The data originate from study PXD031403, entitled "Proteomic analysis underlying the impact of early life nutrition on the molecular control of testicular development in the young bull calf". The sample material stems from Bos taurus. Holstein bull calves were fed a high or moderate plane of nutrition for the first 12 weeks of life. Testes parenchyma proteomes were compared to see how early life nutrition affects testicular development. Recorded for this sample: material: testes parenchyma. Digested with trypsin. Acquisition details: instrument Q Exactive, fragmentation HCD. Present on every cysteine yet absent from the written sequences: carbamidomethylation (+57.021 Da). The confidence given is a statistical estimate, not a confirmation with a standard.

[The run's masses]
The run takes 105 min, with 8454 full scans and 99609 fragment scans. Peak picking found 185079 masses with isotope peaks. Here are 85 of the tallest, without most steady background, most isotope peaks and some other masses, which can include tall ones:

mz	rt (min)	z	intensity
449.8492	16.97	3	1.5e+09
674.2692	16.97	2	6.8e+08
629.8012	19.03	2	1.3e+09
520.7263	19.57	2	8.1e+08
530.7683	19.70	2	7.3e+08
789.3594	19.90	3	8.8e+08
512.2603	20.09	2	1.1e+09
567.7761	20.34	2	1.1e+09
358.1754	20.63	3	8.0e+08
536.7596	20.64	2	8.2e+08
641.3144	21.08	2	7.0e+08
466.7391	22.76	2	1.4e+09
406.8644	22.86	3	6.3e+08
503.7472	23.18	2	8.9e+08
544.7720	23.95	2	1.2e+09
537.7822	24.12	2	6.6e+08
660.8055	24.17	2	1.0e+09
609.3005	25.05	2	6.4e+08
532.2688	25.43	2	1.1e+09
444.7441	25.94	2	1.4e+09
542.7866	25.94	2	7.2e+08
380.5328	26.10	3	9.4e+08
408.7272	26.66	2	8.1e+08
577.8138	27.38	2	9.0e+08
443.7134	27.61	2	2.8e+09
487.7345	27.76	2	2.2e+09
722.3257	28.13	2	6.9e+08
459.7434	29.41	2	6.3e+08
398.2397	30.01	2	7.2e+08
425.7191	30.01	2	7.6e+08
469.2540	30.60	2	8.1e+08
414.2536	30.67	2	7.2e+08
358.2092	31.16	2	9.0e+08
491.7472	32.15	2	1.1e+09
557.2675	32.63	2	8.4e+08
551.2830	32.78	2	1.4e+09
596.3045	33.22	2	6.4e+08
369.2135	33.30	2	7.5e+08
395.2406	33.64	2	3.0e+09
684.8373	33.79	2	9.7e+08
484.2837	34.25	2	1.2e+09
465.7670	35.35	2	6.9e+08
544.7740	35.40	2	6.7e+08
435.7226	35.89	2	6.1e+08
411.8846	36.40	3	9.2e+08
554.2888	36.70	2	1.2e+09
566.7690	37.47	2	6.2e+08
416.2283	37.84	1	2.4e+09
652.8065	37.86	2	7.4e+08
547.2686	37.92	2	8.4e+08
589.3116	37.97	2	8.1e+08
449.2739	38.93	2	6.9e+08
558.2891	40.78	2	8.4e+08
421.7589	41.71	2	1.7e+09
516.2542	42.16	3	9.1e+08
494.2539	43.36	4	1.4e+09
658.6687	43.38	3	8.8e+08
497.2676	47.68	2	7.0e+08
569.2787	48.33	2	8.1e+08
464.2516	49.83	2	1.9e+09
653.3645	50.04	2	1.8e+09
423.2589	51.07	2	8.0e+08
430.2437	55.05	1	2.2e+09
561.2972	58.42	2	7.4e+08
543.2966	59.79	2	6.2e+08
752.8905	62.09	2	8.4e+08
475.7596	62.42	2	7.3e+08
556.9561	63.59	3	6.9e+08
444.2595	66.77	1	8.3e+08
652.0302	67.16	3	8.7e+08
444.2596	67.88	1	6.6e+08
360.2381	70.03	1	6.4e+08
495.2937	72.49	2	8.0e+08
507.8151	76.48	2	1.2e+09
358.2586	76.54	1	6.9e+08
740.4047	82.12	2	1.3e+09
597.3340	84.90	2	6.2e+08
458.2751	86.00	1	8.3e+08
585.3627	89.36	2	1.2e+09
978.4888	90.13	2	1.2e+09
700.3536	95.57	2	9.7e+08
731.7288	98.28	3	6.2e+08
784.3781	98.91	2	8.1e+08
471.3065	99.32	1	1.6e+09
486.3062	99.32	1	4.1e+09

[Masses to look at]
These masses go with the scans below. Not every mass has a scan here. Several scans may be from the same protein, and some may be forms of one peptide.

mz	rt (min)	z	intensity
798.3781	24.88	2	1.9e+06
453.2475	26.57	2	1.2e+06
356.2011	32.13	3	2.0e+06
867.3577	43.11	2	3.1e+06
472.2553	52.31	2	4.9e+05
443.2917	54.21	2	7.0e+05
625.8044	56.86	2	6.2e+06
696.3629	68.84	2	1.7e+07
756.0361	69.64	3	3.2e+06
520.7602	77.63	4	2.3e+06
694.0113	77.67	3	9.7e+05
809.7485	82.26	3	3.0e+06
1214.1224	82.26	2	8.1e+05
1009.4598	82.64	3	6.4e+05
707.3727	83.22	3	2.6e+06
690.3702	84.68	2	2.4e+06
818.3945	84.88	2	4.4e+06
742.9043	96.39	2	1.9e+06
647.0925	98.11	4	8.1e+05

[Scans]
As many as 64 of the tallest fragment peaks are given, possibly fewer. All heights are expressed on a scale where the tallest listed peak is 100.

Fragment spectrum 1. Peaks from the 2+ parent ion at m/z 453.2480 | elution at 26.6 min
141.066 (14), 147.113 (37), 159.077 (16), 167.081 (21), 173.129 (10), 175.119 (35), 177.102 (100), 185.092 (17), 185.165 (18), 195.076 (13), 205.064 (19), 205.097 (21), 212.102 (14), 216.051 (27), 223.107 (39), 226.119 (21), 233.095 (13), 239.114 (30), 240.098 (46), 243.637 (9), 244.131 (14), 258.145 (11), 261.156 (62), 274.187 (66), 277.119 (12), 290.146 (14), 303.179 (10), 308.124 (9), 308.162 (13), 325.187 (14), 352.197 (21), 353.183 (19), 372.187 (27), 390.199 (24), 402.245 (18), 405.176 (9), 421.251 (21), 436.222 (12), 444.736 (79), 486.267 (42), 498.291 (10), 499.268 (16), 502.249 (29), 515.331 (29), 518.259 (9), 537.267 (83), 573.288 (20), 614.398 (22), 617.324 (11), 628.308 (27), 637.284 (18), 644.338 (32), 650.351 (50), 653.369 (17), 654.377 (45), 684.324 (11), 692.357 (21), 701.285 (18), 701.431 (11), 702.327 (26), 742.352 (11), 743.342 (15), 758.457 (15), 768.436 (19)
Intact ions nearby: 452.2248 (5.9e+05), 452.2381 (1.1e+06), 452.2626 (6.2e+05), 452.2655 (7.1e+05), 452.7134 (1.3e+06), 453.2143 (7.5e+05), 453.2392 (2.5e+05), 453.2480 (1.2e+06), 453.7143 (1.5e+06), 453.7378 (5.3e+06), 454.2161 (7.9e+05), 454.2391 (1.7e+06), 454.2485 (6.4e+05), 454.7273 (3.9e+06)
Leading candidate: M(+15.99)GSVLVQR
Assignment confidence: 0.99
Not ruled out: none
Protein: Protein PML (PML, A0A3Q1M8R6)
What each peak is: b2-CH4SO 141.066; y1 175.119; b2 205.064; y2 303.179; y3 402.245; p-CH4SO++ 421.251; p-NH3++ 444.736; y4 515.331; y5 614.398; y6 701.431; y7 758.457
Likely co-fragmented peptide: GFEAPEEK (2+), giving y1 147.113; b2 205.097; b4 405.176; y4 502.249; y5 573.288; y6 702.327

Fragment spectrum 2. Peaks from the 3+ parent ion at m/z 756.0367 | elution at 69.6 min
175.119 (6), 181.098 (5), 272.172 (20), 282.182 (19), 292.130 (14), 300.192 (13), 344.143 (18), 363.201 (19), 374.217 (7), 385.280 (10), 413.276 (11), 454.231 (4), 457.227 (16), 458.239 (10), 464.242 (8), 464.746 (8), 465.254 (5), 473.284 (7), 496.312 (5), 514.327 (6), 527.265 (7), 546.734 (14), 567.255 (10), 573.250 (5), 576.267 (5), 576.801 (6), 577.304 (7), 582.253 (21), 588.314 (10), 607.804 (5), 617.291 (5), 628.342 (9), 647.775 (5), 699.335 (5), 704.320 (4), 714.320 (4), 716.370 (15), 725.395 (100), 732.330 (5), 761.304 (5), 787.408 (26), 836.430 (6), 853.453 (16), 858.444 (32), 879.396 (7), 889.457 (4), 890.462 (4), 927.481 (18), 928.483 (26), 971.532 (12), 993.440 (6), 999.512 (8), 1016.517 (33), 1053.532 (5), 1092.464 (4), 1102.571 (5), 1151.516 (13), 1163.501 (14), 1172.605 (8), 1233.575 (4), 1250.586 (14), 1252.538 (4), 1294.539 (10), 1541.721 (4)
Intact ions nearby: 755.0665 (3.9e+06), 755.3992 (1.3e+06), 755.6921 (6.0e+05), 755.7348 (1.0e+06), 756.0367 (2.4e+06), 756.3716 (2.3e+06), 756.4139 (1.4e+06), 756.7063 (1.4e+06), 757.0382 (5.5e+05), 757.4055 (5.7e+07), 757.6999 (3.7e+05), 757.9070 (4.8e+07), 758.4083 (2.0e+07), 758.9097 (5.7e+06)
Leading candidate: GSHSLSYFNTGVYQPGLGEPR
Assignment confidence: 0.99
Not ruled out: none
Protein: Ig-like domain-containing protein (BoLA, F1MZQ5)
What each peak is: y1 175.119; y2 272.172; internal YQ 292.130; y7++ 363.201; internal PGLGE 454.231; y4 458.239; b11-H2O++ 567.255; b11++ 576.267; b12-NH3++ 617.291; y6 628.342; b7-H2O 714.320; y7 725.395; b7 732.330; y8-NH3 836.430; y8 853.453; b8 879.396; b9 993.440; y9 1016.517; b11 1151.516; y11 1172.605; b12-NH3 1233.575; b12 1250.586; b14 1541.721

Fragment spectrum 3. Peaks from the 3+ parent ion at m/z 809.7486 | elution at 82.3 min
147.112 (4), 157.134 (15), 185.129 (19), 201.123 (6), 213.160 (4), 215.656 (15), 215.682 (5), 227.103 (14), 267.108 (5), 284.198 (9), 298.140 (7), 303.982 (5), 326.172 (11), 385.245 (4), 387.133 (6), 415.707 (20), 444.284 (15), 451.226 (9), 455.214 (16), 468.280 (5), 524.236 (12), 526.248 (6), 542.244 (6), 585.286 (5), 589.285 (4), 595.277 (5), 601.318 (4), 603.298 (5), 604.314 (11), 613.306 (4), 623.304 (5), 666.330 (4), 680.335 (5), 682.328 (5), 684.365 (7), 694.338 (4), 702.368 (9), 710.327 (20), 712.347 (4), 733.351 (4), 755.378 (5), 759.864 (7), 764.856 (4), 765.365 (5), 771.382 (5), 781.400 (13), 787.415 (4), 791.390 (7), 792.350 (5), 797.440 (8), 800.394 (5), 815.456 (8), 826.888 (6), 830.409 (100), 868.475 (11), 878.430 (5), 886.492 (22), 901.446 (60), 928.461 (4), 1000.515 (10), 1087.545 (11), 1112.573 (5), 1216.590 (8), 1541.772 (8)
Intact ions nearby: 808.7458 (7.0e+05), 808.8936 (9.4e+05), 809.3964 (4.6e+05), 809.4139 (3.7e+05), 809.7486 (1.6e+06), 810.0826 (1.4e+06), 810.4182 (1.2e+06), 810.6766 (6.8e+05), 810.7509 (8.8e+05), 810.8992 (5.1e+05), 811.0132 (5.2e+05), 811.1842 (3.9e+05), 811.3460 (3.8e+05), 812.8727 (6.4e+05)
Leading candidate: AIVTTDTLAPEVESVAPECPSLK
Assignment confidence: 0.99
Not ruled out: none
Protein: Acyl-coenzyme A synthetase ACSM1, mitochondrial (ACSM1, Q9BEA2)
What each peak is: y1 147.112; a2 157.134; b2 185.129; internal VT 201.123; internal IV 213.160; internal PE 227.103; b3 284.198; internal APE 298.140; internal PEV 326.172; b4 385.245; internal PEC 387.133; y7++ 415.707; y4 444.284; y8++ 451.226; internal PEVE 455.214; b5-H2O 468.280; internal PEVES 542.244; b6 601.318; y5 604.314; b7-H2O 684.365; b7 702.368; y6 733.351; y14++ 771.382; b8-H2O 797.440; b8 815.456; y7 830.409; b9-H2O 868.475; b9 886.492; y8 901.446; y9 1000.515; y10 1087.545; b11 1112.573; y11 1216.590

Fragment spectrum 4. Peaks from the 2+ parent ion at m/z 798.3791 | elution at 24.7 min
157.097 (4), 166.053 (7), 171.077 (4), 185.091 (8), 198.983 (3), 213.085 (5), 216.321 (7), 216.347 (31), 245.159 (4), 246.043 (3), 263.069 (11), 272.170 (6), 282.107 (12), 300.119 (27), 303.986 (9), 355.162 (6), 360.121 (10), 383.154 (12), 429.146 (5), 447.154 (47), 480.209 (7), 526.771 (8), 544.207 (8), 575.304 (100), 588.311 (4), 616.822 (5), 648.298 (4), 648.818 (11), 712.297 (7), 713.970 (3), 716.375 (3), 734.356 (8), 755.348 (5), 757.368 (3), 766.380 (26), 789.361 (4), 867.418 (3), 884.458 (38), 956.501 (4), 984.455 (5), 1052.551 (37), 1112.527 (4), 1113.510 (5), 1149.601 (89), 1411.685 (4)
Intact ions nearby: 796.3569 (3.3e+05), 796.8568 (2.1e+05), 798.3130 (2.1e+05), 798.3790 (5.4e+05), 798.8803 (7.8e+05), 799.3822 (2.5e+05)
Leading candidate: SPDM(+15.99)PPAPAQQSTPR
Assignment confidence: 0.99
Not ruled out: none
Protein: Eukaryotic translation initiation factor 2A (EIF2A, A0AAA9SB04)
What each peak is: a2 157.097; b2 185.091; internal PD 213.085; internal DM(+15.99) 263.069; y2 272.170; b3-H2O 282.107; b3 300.119; internal PDM(+15.99) 360.121; b4-CH4SO 383.154; b4-H2O 429.146; b4 447.154; b5-CH4SO 480.209; b5 544.207; y11++ 575.304; y5 588.311; y12-CH4SO++ 616.822; b7-CH4SO 648.298; y12++ 648.818; b7 712.297; y6 716.375; p-CH4SO++ 766.380; y8 884.458; y10 1052.551; y11 1149.601

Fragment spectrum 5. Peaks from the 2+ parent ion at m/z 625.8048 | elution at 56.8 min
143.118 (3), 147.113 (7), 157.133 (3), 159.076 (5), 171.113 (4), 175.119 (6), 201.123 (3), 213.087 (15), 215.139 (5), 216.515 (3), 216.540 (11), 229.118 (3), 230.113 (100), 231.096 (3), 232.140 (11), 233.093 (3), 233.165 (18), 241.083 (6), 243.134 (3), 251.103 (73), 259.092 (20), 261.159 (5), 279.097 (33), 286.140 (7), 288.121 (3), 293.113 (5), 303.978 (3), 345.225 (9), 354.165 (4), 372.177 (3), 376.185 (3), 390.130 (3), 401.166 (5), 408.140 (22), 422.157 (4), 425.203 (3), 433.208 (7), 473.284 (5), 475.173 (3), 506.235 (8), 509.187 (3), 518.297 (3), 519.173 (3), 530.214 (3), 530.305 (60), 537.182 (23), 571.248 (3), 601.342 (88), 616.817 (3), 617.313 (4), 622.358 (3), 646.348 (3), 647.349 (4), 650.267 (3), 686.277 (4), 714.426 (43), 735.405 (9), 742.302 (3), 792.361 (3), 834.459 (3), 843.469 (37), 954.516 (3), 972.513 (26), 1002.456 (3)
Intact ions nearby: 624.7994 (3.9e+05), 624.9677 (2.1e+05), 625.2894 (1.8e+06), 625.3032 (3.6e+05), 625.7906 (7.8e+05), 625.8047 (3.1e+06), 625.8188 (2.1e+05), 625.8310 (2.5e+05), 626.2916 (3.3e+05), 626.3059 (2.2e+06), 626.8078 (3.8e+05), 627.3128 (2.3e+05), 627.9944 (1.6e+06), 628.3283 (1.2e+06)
Leading candidate: DYEEIAGQLGR
Assignment confidence: 0.99
Not ruled out: none
Protein: Protein PML (PML, A0A3Q1M8R6)
What each peak is: internal LG-CO 143.118; internal LG 171.113; y1 175.119; internal EI-CO 215.139; internal EE-CO 231.096; y2 232.140; internal EE-H2O 241.083; internal EI 243.134; a2 251.103; internal EE 259.092; b2 279.097; internal YE 293.113; y3 345.225; internal EEI-H2O 354.165; internal EEI 372.177; b3-H2O 390.130; b3 408.140; internal YEE 422.157; y4 473.284; a4 509.187; b4-H2O 519.173; y5 530.305; b4 537.182; y6 601.342; b5 650.267; y7 714.426; y8 843.469; y9 972.513

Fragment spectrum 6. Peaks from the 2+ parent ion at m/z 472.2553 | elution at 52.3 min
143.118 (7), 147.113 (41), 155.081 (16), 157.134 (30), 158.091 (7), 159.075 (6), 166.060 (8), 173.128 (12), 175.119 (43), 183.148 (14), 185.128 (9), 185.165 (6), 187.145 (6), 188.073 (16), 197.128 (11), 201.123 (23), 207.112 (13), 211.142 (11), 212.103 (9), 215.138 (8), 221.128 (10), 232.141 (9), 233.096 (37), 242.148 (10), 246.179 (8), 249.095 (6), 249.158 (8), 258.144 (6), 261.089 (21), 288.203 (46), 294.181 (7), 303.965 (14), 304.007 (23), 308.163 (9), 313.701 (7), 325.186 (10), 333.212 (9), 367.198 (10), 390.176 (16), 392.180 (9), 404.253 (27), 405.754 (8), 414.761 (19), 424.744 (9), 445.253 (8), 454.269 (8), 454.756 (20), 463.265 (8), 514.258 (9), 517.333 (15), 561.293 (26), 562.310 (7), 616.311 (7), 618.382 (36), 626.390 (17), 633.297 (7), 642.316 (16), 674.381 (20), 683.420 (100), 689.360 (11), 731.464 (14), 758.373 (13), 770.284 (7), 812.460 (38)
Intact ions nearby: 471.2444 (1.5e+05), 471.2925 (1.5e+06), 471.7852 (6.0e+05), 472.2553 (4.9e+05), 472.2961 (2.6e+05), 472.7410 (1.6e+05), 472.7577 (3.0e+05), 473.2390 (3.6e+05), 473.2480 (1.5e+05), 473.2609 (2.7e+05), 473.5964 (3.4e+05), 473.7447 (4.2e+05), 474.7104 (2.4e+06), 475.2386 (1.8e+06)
Leading candidate: MEGPLQIR
Assignment confidence: 0.98
Not ruled out: none
Protein: ATP binding cassette subfamily D member 1 (ABCD1, Q2KJ57)
What each peak is: y1-NH3 158.091; y1 175.119; a2 233.096; b2 261.089; y2 288.203; y5++ 313.701; y5 626.390; y6 683.420; y7 812.460
Likely co-fragmented peptide: NPLTLASVK (2+), giving y1 147.113; b2 212.103; y2 246.179; b3 325.186; y3 333.212; y5 517.333; y6 618.382; y7 731.464

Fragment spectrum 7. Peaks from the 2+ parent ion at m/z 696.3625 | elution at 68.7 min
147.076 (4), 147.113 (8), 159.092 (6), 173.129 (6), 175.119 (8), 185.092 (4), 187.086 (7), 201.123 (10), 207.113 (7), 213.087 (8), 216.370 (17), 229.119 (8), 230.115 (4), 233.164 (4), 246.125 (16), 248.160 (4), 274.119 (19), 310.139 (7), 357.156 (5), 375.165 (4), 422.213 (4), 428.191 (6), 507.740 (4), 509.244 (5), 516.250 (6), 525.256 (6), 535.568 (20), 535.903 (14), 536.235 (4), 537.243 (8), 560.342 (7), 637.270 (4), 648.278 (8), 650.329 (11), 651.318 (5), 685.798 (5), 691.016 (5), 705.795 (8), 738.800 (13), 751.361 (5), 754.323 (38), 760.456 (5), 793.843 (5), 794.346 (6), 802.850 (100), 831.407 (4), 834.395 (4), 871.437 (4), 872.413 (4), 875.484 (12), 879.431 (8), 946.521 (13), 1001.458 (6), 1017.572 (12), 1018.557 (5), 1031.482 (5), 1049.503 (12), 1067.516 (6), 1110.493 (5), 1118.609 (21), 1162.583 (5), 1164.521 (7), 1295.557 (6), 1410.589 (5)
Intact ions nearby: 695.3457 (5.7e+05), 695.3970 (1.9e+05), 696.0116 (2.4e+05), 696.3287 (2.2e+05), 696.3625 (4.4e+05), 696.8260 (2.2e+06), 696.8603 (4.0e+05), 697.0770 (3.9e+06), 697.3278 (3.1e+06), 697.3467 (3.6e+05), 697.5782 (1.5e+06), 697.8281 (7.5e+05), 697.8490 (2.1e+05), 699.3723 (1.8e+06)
Leading candidate: SWTAADTVAQITK
Assignment confidence: 0.95
Not ruled out: none
Protein: Ig-like domain-containing protein (BoLA, F1MZQ5)
What each peak is: y1 147.113; immonium W 159.092; a2 246.125; y2 248.160; b2 274.119; b3-H2O 357.156; b3 375.165; b4-H2O 428.191; y5 560.342; y7 760.456; y8 875.484; y9 946.521; b10 1031.482; y11 1118.609

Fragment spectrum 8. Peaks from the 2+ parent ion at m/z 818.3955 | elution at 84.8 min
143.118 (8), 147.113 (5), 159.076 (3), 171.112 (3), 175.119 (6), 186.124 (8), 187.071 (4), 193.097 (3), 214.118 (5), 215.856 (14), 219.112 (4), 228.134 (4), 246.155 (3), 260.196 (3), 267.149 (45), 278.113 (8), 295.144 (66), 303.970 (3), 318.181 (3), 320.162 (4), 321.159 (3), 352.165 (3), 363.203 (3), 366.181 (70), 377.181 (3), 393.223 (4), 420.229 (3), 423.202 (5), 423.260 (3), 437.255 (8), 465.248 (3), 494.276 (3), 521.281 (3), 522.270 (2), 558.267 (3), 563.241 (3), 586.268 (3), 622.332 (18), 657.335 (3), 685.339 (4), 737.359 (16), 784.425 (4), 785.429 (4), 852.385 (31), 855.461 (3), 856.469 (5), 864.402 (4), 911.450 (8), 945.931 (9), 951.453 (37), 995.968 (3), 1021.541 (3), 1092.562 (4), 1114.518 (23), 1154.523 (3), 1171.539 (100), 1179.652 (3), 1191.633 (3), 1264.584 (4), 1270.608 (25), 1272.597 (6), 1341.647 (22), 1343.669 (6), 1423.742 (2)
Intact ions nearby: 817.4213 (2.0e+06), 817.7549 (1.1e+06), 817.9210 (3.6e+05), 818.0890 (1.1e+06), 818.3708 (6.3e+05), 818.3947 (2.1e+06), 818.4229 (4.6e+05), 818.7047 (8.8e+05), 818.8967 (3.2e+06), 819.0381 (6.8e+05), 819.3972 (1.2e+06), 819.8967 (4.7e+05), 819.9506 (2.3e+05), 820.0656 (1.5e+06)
Leading candidate: FFAVGYVDDTQFAR
Assignment confidence: 0.99
Not ruled out: none
Protein: Ig-like domain-containing protein (BoLA, F1MZQ5)
What each peak is: internal AV-CO 143.118; internal AV 171.112; y1 175.119; internal FA 219.112; internal AVG 228.134; y2 246.155; a2 267.149; b2 295.144; internal FAV 318.181; internal VGY 320.162; b3 366.181; internal TQF 377.181; y3 393.223; a4 437.255; b4 465.248; a5 494.276; y4 521.281; b5 522.270; y10++ 586.268; y5 622.332; b6 685.339; y6 737.359; y7 852.385; y8 951.453; y9 1114.518; y10 1171.539; y11 1270.608; y12 1341.647

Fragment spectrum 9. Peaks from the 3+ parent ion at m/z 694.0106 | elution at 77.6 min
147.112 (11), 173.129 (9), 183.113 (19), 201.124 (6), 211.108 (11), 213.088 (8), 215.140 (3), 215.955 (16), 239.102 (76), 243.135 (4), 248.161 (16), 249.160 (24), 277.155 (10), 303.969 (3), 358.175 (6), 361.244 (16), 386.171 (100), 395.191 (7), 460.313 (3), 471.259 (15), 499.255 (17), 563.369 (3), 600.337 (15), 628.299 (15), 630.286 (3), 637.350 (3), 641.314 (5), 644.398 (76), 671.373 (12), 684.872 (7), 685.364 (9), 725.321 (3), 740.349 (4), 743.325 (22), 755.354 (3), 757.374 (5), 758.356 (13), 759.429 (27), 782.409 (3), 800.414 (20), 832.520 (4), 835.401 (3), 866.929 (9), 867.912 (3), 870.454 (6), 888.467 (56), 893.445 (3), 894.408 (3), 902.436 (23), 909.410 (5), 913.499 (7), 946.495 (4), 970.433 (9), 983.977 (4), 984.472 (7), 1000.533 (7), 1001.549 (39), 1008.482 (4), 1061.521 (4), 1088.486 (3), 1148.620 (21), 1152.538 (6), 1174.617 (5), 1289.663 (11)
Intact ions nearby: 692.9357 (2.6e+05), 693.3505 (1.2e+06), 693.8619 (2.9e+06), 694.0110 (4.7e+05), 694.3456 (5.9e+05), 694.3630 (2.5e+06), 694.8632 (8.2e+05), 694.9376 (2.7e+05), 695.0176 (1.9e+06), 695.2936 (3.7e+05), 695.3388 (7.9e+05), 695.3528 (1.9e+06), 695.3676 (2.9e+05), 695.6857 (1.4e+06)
Leading candidate: LYASDQEVLDMHDFLRK
Assignment confidence: 0.90
Not ruled out: none
Protein: Protein PML (PML, A0A3Q1M8R6)
What each peak is: y1 147.112; a2 249.160; b2 277.155; y4 563.369; y10++ 637.350; y12-NH3++ 757.374; y14++ 866.929; y15-H2O++ 893.445; y15++ 902.436; y7 946.495; y16++ 983.977; y16++ isotope 984.472; y8 1061.521; y9 1174.617

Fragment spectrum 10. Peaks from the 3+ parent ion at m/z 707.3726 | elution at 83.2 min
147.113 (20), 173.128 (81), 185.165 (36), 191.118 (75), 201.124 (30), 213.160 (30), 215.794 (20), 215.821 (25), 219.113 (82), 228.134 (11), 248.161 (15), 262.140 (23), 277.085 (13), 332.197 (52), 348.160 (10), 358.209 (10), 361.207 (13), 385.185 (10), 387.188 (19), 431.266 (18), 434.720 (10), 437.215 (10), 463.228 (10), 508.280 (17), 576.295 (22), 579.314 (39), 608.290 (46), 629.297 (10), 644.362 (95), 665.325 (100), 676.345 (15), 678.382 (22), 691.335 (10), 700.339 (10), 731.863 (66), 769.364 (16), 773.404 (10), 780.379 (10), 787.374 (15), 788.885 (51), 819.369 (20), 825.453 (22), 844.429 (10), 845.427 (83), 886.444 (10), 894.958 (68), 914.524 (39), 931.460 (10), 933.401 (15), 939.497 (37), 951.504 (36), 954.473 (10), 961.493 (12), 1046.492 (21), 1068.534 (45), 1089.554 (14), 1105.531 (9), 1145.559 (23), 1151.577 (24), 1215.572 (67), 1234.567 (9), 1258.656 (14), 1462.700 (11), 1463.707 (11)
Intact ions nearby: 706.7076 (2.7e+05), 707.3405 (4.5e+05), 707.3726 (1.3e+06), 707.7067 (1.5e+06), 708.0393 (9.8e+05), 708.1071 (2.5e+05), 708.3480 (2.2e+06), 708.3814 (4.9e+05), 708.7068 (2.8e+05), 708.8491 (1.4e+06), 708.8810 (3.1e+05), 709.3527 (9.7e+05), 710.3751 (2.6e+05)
Leading candidate: AFIVLNPEFSSRDPGELTK
Assignment confidence: 0.99
Not ruled out: none
Protein: Acyl-coenzyme A synthetase ACSM1, mitochondrial (ACSM1, Q9BEA2)
What each peak is: y1 147.113; a2 191.118; b2 219.113; y2 248.161; b3 332.197; b4 431.266; y6 644.362; y13++ 731.863; y14++ 788.885; y15++ 845.427; y16-NH3++ 886.444; y16++ 894.958; y17++ 951.504; y10 1089.554
Likely co-fragmented peptide: TVM(+15.99)ENFVAFVDK (2+), giving b2 201.124; y2 262.140; b3 348.160; y3 361.207; y4 508.280; y5 579.314; y6 678.382; y7 825.453; y8 939.497; y9 1068.534; y10 1215.572

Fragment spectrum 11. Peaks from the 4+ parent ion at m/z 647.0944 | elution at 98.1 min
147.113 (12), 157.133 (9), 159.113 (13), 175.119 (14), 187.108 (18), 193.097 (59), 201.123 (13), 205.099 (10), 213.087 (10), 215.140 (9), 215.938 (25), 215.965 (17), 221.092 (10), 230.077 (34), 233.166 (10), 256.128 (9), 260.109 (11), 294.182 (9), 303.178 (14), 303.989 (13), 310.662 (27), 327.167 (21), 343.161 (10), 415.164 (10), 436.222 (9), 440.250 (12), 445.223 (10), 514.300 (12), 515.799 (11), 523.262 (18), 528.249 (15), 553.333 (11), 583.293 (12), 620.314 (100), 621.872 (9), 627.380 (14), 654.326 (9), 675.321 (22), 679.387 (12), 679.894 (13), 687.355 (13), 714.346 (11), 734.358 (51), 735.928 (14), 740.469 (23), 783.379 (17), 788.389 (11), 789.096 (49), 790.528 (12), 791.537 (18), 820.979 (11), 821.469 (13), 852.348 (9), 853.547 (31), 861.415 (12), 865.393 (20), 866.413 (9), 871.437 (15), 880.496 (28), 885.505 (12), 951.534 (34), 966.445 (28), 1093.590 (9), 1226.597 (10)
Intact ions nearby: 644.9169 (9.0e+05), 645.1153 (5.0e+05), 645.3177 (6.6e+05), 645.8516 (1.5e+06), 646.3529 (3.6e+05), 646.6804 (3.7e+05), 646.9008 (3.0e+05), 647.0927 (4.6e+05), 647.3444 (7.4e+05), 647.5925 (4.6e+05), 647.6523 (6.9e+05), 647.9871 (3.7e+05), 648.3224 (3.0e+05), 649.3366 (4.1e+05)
Leading candidate: GYSEEHLEGILDIVHLNHILQR
Assignment confidence: 0.90
Not ruled out: none
Protein: ATP binding cassette subfamily D member 1 (ABCD1, Q2KJ57)
What each peak is: y1 175.119; a2 193.097; b2 221.092; y2 303.178; y8++ 515.799; y10++ 621.872; y11++ 679.387; y11++ isotope 679.894; y12++ 735.928; y20+++ 789.096; y14++ 820.979; y15++ 885.505
Likely co-fragmented peptide: VSPDMAIFITMNPGYAGR (3+), giving b2 187.108; y5 523.262; y6 620.314; b7 714.346; y7 734.358; b8 861.415; y8 865.393; y9 966.445; y11 1226.597

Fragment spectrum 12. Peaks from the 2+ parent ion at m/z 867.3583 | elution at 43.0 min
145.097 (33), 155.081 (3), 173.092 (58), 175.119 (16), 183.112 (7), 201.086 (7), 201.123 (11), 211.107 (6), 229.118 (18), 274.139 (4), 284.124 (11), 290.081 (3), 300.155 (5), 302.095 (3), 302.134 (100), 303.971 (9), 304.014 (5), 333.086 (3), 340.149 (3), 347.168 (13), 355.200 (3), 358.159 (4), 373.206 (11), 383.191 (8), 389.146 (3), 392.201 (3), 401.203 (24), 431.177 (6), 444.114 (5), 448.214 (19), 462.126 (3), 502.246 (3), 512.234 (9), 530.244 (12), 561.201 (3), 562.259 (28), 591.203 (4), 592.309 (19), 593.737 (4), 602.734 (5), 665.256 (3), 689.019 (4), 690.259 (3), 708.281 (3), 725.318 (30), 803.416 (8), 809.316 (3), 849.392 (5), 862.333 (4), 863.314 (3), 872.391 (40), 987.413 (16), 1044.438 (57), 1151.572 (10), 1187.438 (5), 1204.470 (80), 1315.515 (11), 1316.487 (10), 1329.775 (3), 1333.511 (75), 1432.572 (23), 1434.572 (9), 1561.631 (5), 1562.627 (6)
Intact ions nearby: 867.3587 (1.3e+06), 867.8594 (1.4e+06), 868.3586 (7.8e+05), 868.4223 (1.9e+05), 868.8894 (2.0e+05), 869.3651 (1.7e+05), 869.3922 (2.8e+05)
Leading candidate: TAEVECGDFYNTGDR
Assignment confidence: 0.99
Not ruled out: none
Protein: Acyl-coenzyme A synthetase ACSM1, mitochondrial (ACSM1, Q9BEA2)
What each peak is: a2 145.097; b2-H2O 155.081; b2 173.092; y1 175.119; internal AE 201.086; internal EV-CO 201.123; internal EV-H2O 211.107; internal EV 229.118; a3 274.139; b3-H2O 284.124; internal EC 290.081; internal AEV 300.155; b3 302.134; internal CGD 333.086; internal EVE-H2O 340.149; y3 347.168; internal EVE 358.159; a4 373.206; b4-H2O 383.191; internal VEC 389.146; b4 401.203; y4 448.214; internal ECGD 462.126; b5-H2O 512.234; b5 530.244; y5 562.259; y10-H2O++ 593.737; y10++ 602.734; y6 725.318; b8 862.333; y7 872.391; y8 987.413; y9 1044.438; y10-NH3 1187.438; y10 1204.470; y11-H2O 1315.515; y11-NH3 1316.487; y11 1333.511; y12 1432.572; y13 1561.631; y13 isotope 1562.627

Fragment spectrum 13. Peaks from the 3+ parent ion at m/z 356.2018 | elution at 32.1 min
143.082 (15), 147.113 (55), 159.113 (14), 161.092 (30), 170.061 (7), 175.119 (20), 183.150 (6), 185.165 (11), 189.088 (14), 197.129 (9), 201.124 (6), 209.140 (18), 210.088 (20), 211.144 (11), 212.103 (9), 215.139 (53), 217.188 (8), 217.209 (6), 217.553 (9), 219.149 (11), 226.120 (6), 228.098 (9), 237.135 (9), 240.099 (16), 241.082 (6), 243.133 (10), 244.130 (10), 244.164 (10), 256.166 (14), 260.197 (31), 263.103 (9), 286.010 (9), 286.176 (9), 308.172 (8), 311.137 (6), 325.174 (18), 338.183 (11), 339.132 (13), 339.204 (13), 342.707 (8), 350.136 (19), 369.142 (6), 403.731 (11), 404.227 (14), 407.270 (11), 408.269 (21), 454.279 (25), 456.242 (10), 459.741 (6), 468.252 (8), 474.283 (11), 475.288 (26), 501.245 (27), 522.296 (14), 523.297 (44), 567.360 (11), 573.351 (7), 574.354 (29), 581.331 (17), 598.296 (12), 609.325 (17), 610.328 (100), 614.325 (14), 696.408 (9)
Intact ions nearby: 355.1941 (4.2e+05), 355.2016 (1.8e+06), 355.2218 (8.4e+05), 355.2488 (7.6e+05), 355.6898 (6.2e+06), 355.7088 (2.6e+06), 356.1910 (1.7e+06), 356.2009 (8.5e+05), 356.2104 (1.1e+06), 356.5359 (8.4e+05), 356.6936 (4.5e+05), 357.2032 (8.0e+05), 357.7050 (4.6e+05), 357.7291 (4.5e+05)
Leading candidate: LEQELGHLK
Assignment confidence: 0.99
Not ruled out: none
Protein: Sad1 and UNC84 domain containing 1 (SUN1, A0AAA9TPL0)
What each peak is: y1 147.113; a2 215.139; b2 243.133; y2 260.197; internal LGH 308.172; y7-H2O++ 403.731; y7-NH3++ 404.227; y4 454.279; y8-H2O++ 468.252; y5 567.360; y6 696.408

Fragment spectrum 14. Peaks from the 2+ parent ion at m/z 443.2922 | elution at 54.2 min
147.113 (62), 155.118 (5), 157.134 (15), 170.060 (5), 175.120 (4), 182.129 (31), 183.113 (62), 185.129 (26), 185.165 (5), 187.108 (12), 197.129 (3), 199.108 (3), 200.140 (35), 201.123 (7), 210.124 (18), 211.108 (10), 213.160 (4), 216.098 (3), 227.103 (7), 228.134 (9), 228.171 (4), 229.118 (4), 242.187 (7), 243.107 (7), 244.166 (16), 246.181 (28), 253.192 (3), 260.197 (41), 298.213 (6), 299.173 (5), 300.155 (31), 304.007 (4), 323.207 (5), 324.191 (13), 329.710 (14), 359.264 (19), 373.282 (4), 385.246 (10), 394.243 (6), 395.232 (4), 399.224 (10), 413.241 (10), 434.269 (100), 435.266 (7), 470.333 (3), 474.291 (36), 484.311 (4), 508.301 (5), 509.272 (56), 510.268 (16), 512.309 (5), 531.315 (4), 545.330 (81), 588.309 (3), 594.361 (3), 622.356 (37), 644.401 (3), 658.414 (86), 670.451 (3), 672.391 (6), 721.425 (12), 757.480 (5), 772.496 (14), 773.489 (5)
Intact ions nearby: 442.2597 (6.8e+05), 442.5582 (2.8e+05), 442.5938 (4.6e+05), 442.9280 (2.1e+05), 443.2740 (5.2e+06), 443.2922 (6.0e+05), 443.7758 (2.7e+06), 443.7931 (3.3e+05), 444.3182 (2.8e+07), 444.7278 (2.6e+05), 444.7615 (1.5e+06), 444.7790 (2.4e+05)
Leading candidate: KIVDAVIK
Assignment confidence: 0.35
Not ruled out: IGQILLTK (0.10); other (0.55)
Different peptides fit this precursor.
What each peak is, taking the likeliest candidate: y1 147.113; b2 242.187; y2 260.197; y3 359.264; internal IVDA 399.224; y5 545.330; y6 644.401; y7 757.480

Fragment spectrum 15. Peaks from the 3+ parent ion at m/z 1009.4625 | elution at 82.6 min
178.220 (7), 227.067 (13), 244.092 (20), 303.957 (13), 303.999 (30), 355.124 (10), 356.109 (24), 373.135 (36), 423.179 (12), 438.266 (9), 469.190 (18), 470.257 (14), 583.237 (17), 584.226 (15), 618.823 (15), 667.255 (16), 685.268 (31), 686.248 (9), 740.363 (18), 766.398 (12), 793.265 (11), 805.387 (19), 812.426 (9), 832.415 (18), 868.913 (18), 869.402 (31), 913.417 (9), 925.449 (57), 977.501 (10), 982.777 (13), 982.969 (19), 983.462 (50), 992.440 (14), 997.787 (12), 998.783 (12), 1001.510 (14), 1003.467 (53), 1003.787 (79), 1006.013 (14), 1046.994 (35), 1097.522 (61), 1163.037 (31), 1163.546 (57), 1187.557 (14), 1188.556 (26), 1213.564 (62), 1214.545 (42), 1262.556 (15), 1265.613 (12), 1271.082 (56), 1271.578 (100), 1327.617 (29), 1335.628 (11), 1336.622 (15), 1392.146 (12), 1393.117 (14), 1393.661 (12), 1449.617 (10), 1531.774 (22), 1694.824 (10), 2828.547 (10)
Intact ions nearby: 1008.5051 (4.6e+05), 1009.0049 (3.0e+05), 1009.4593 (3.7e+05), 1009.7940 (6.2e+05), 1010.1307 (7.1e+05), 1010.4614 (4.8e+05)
Leading candidate: QDELDTMTQDLQEQDRTFGAAQAQMR
Assignment confidence: 0.99
Not ruled out: none
Protein: Protein PML (PML, A0A3Q1M8R6)
What each peak is: b2-NH3 227.067; b2 244.092; b3-H2O 355.124; b3-NH3 356.109; b3 373.135; b4-NH3 469.190; b5-H2O 583.237; b5-NH3 584.226; y11++ 618.823; b6-NH3 685.268; y13++ 740.363; y8 832.415; y15++ 868.913; y16++ 925.449; y17++ 982.969; p-H2O+++ 1003.467; p-NH3+++ 1003.787; y18++ 1046.994; y19++ 1097.522; y20++ 1163.037; y20++ isotope 1163.546; y21++ 1213.564; y22-NH3++ 1262.556; y22++ 1271.082; y22++ isotope 1271.578; y23++ 1327.617; y24++ 1392.146

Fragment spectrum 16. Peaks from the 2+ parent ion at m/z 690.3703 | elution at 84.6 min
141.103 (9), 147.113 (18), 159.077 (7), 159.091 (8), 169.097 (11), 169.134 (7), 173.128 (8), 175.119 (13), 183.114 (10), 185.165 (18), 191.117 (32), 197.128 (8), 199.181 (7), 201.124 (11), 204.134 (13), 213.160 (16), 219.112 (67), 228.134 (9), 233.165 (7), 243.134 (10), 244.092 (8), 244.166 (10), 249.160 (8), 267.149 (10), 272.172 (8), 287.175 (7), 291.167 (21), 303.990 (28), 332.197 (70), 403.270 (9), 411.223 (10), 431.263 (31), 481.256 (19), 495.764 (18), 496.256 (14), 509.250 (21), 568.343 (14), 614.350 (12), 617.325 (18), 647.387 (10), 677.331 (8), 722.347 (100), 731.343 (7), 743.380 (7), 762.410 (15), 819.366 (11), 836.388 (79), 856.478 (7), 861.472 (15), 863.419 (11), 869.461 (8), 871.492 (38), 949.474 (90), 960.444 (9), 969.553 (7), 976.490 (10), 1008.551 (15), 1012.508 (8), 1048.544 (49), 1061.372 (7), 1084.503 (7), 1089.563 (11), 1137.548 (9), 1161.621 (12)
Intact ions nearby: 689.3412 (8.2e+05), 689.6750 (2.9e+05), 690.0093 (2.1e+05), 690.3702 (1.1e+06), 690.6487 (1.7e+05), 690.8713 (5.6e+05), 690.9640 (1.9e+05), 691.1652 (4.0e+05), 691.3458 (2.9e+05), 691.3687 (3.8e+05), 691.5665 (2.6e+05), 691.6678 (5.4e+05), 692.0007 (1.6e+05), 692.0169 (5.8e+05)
Relative to scan 10, this peptide measures about 740.37 Da lighter. Recurring here: scan 10's b2, b3 and b4.
Leading candidate: AFIVLNPEFSSR
Assignment confidence: 0.99
Not ruled out: none
Protein: Acyl-coenzyme A synthetase ACSM1, mitochondrial (ACSM1, Q9BEA2)
What each peak is: y1 175.119; internal IV-CO 185.165; a2 191.117; internal IV 213.160; b2 219.112; internal LN 228.134; b3 332.197; a4 403.270; b4 431.263; y4 496.256; y6 722.347; y7-NH3 819.366; y7 836.388; y8 949.474; y9 1048.544; y10 1161.621

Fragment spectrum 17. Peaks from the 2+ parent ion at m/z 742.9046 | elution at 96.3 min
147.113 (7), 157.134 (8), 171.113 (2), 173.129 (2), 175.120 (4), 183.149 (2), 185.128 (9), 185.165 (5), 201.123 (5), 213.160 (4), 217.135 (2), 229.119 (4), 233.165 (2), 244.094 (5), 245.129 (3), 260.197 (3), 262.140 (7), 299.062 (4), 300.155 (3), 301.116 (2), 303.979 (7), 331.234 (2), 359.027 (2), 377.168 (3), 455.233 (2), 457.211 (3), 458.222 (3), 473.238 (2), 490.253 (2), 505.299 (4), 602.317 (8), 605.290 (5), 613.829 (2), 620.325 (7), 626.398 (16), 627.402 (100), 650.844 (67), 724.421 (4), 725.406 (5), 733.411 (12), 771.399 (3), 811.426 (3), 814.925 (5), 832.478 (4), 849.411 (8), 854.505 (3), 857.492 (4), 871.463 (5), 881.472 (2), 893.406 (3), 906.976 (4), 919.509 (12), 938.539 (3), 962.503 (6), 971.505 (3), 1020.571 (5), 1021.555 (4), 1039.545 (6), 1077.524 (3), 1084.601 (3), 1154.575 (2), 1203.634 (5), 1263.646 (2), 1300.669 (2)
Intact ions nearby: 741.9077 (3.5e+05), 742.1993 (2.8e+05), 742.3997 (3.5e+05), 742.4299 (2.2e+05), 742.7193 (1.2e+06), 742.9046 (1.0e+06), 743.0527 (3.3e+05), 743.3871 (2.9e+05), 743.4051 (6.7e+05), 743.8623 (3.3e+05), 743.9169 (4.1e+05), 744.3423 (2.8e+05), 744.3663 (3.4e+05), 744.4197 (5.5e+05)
Leading candidate: AIPPFDIQIIDDK
Assignment confidence: 0.99
Not ruled out: none
Protein: Acyl-coenzyme A synthetase ACSM1, mitochondrial (ACSM1, Q9BEA2)
What each peak is: y1 147.113; a2 157.134; b2 185.128; y2 262.140; y3 377.168; internal PPFD 457.211; internal PFDI 473.238; y4 490.253; y10++ 602.317; y11++ 650.844; y10 1203.634; y11 1300.669

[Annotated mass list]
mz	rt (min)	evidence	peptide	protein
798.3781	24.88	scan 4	SPDM(+15.99)PPAPAQQSTPR	EIF2A
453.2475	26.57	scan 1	M(+15.99)GSVLVQR	PML
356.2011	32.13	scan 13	LEQELGHLK	SUN1
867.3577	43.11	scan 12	TAEVECGDFYNTGDR	ACSM1
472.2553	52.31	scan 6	MEGPLQIR	ABCD1
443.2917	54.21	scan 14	KIVDAVIK (only a guess)	-
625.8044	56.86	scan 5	DYEEIAGQLGR	PML
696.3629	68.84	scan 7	SWTAADTVAQITK	BoLA
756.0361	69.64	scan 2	GSHSLSYFNTGVYQPGLGEPR	BoLA
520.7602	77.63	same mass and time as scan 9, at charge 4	LYASDQEVLDMHDFLRK	PML
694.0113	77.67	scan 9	LYASDQEVLDMHDFLRK	PML
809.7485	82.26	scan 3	AIVTTDTLAPEVESVAPECPSLK	ACSM1
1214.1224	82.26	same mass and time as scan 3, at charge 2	AIVTTDTLAPEVESVAPECPSLK	ACSM1
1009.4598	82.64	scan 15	QDELDTMTQDLQEQDRTFGAAQAQMR	PML
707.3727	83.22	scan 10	AFIVLNPEFSSRDPGELTK	ACSM1
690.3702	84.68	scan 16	AFIVLNPEFSSR	ACSM1
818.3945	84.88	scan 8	FFAVGYVDDTQFAR	BoLA
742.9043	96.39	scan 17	AIPPFDIQIIDDK	ACSM1
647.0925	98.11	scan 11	GYSEEHLEGILDIVHLNHILQR	ABCD1

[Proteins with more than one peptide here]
- Scans 1, 5, 9 and 15: 4 peptides of Protein PML (PML, A0A3Q1M8R6). These scans cover residues 237-262, 308-318, 328-335 and 338-354 of its 871 residues.
- Scans 2, 7 and 8: 3 peptides of Ig-like domain-containing protein (BoLA, F1MZQ5). These scans cover residues 22-56 and 153-165 of its 360 residues.
- Scans 3, 10, 12, 16 and 17: 5 peptides of Acyl-coenzyme A synthetase ACSM1, mitochondrial (ACSM1, Q9BEA2). These scans cover residues 161-183, 392-404, 439-453 and 513-531 of its 577 residues.
- Scans 6 and 11: 2 peptides of ATP binding cassette subfamily D member 1 (ABCD1, Q2KJ57). These scans cover residues 462-469 and 575-596 of its 737 residues.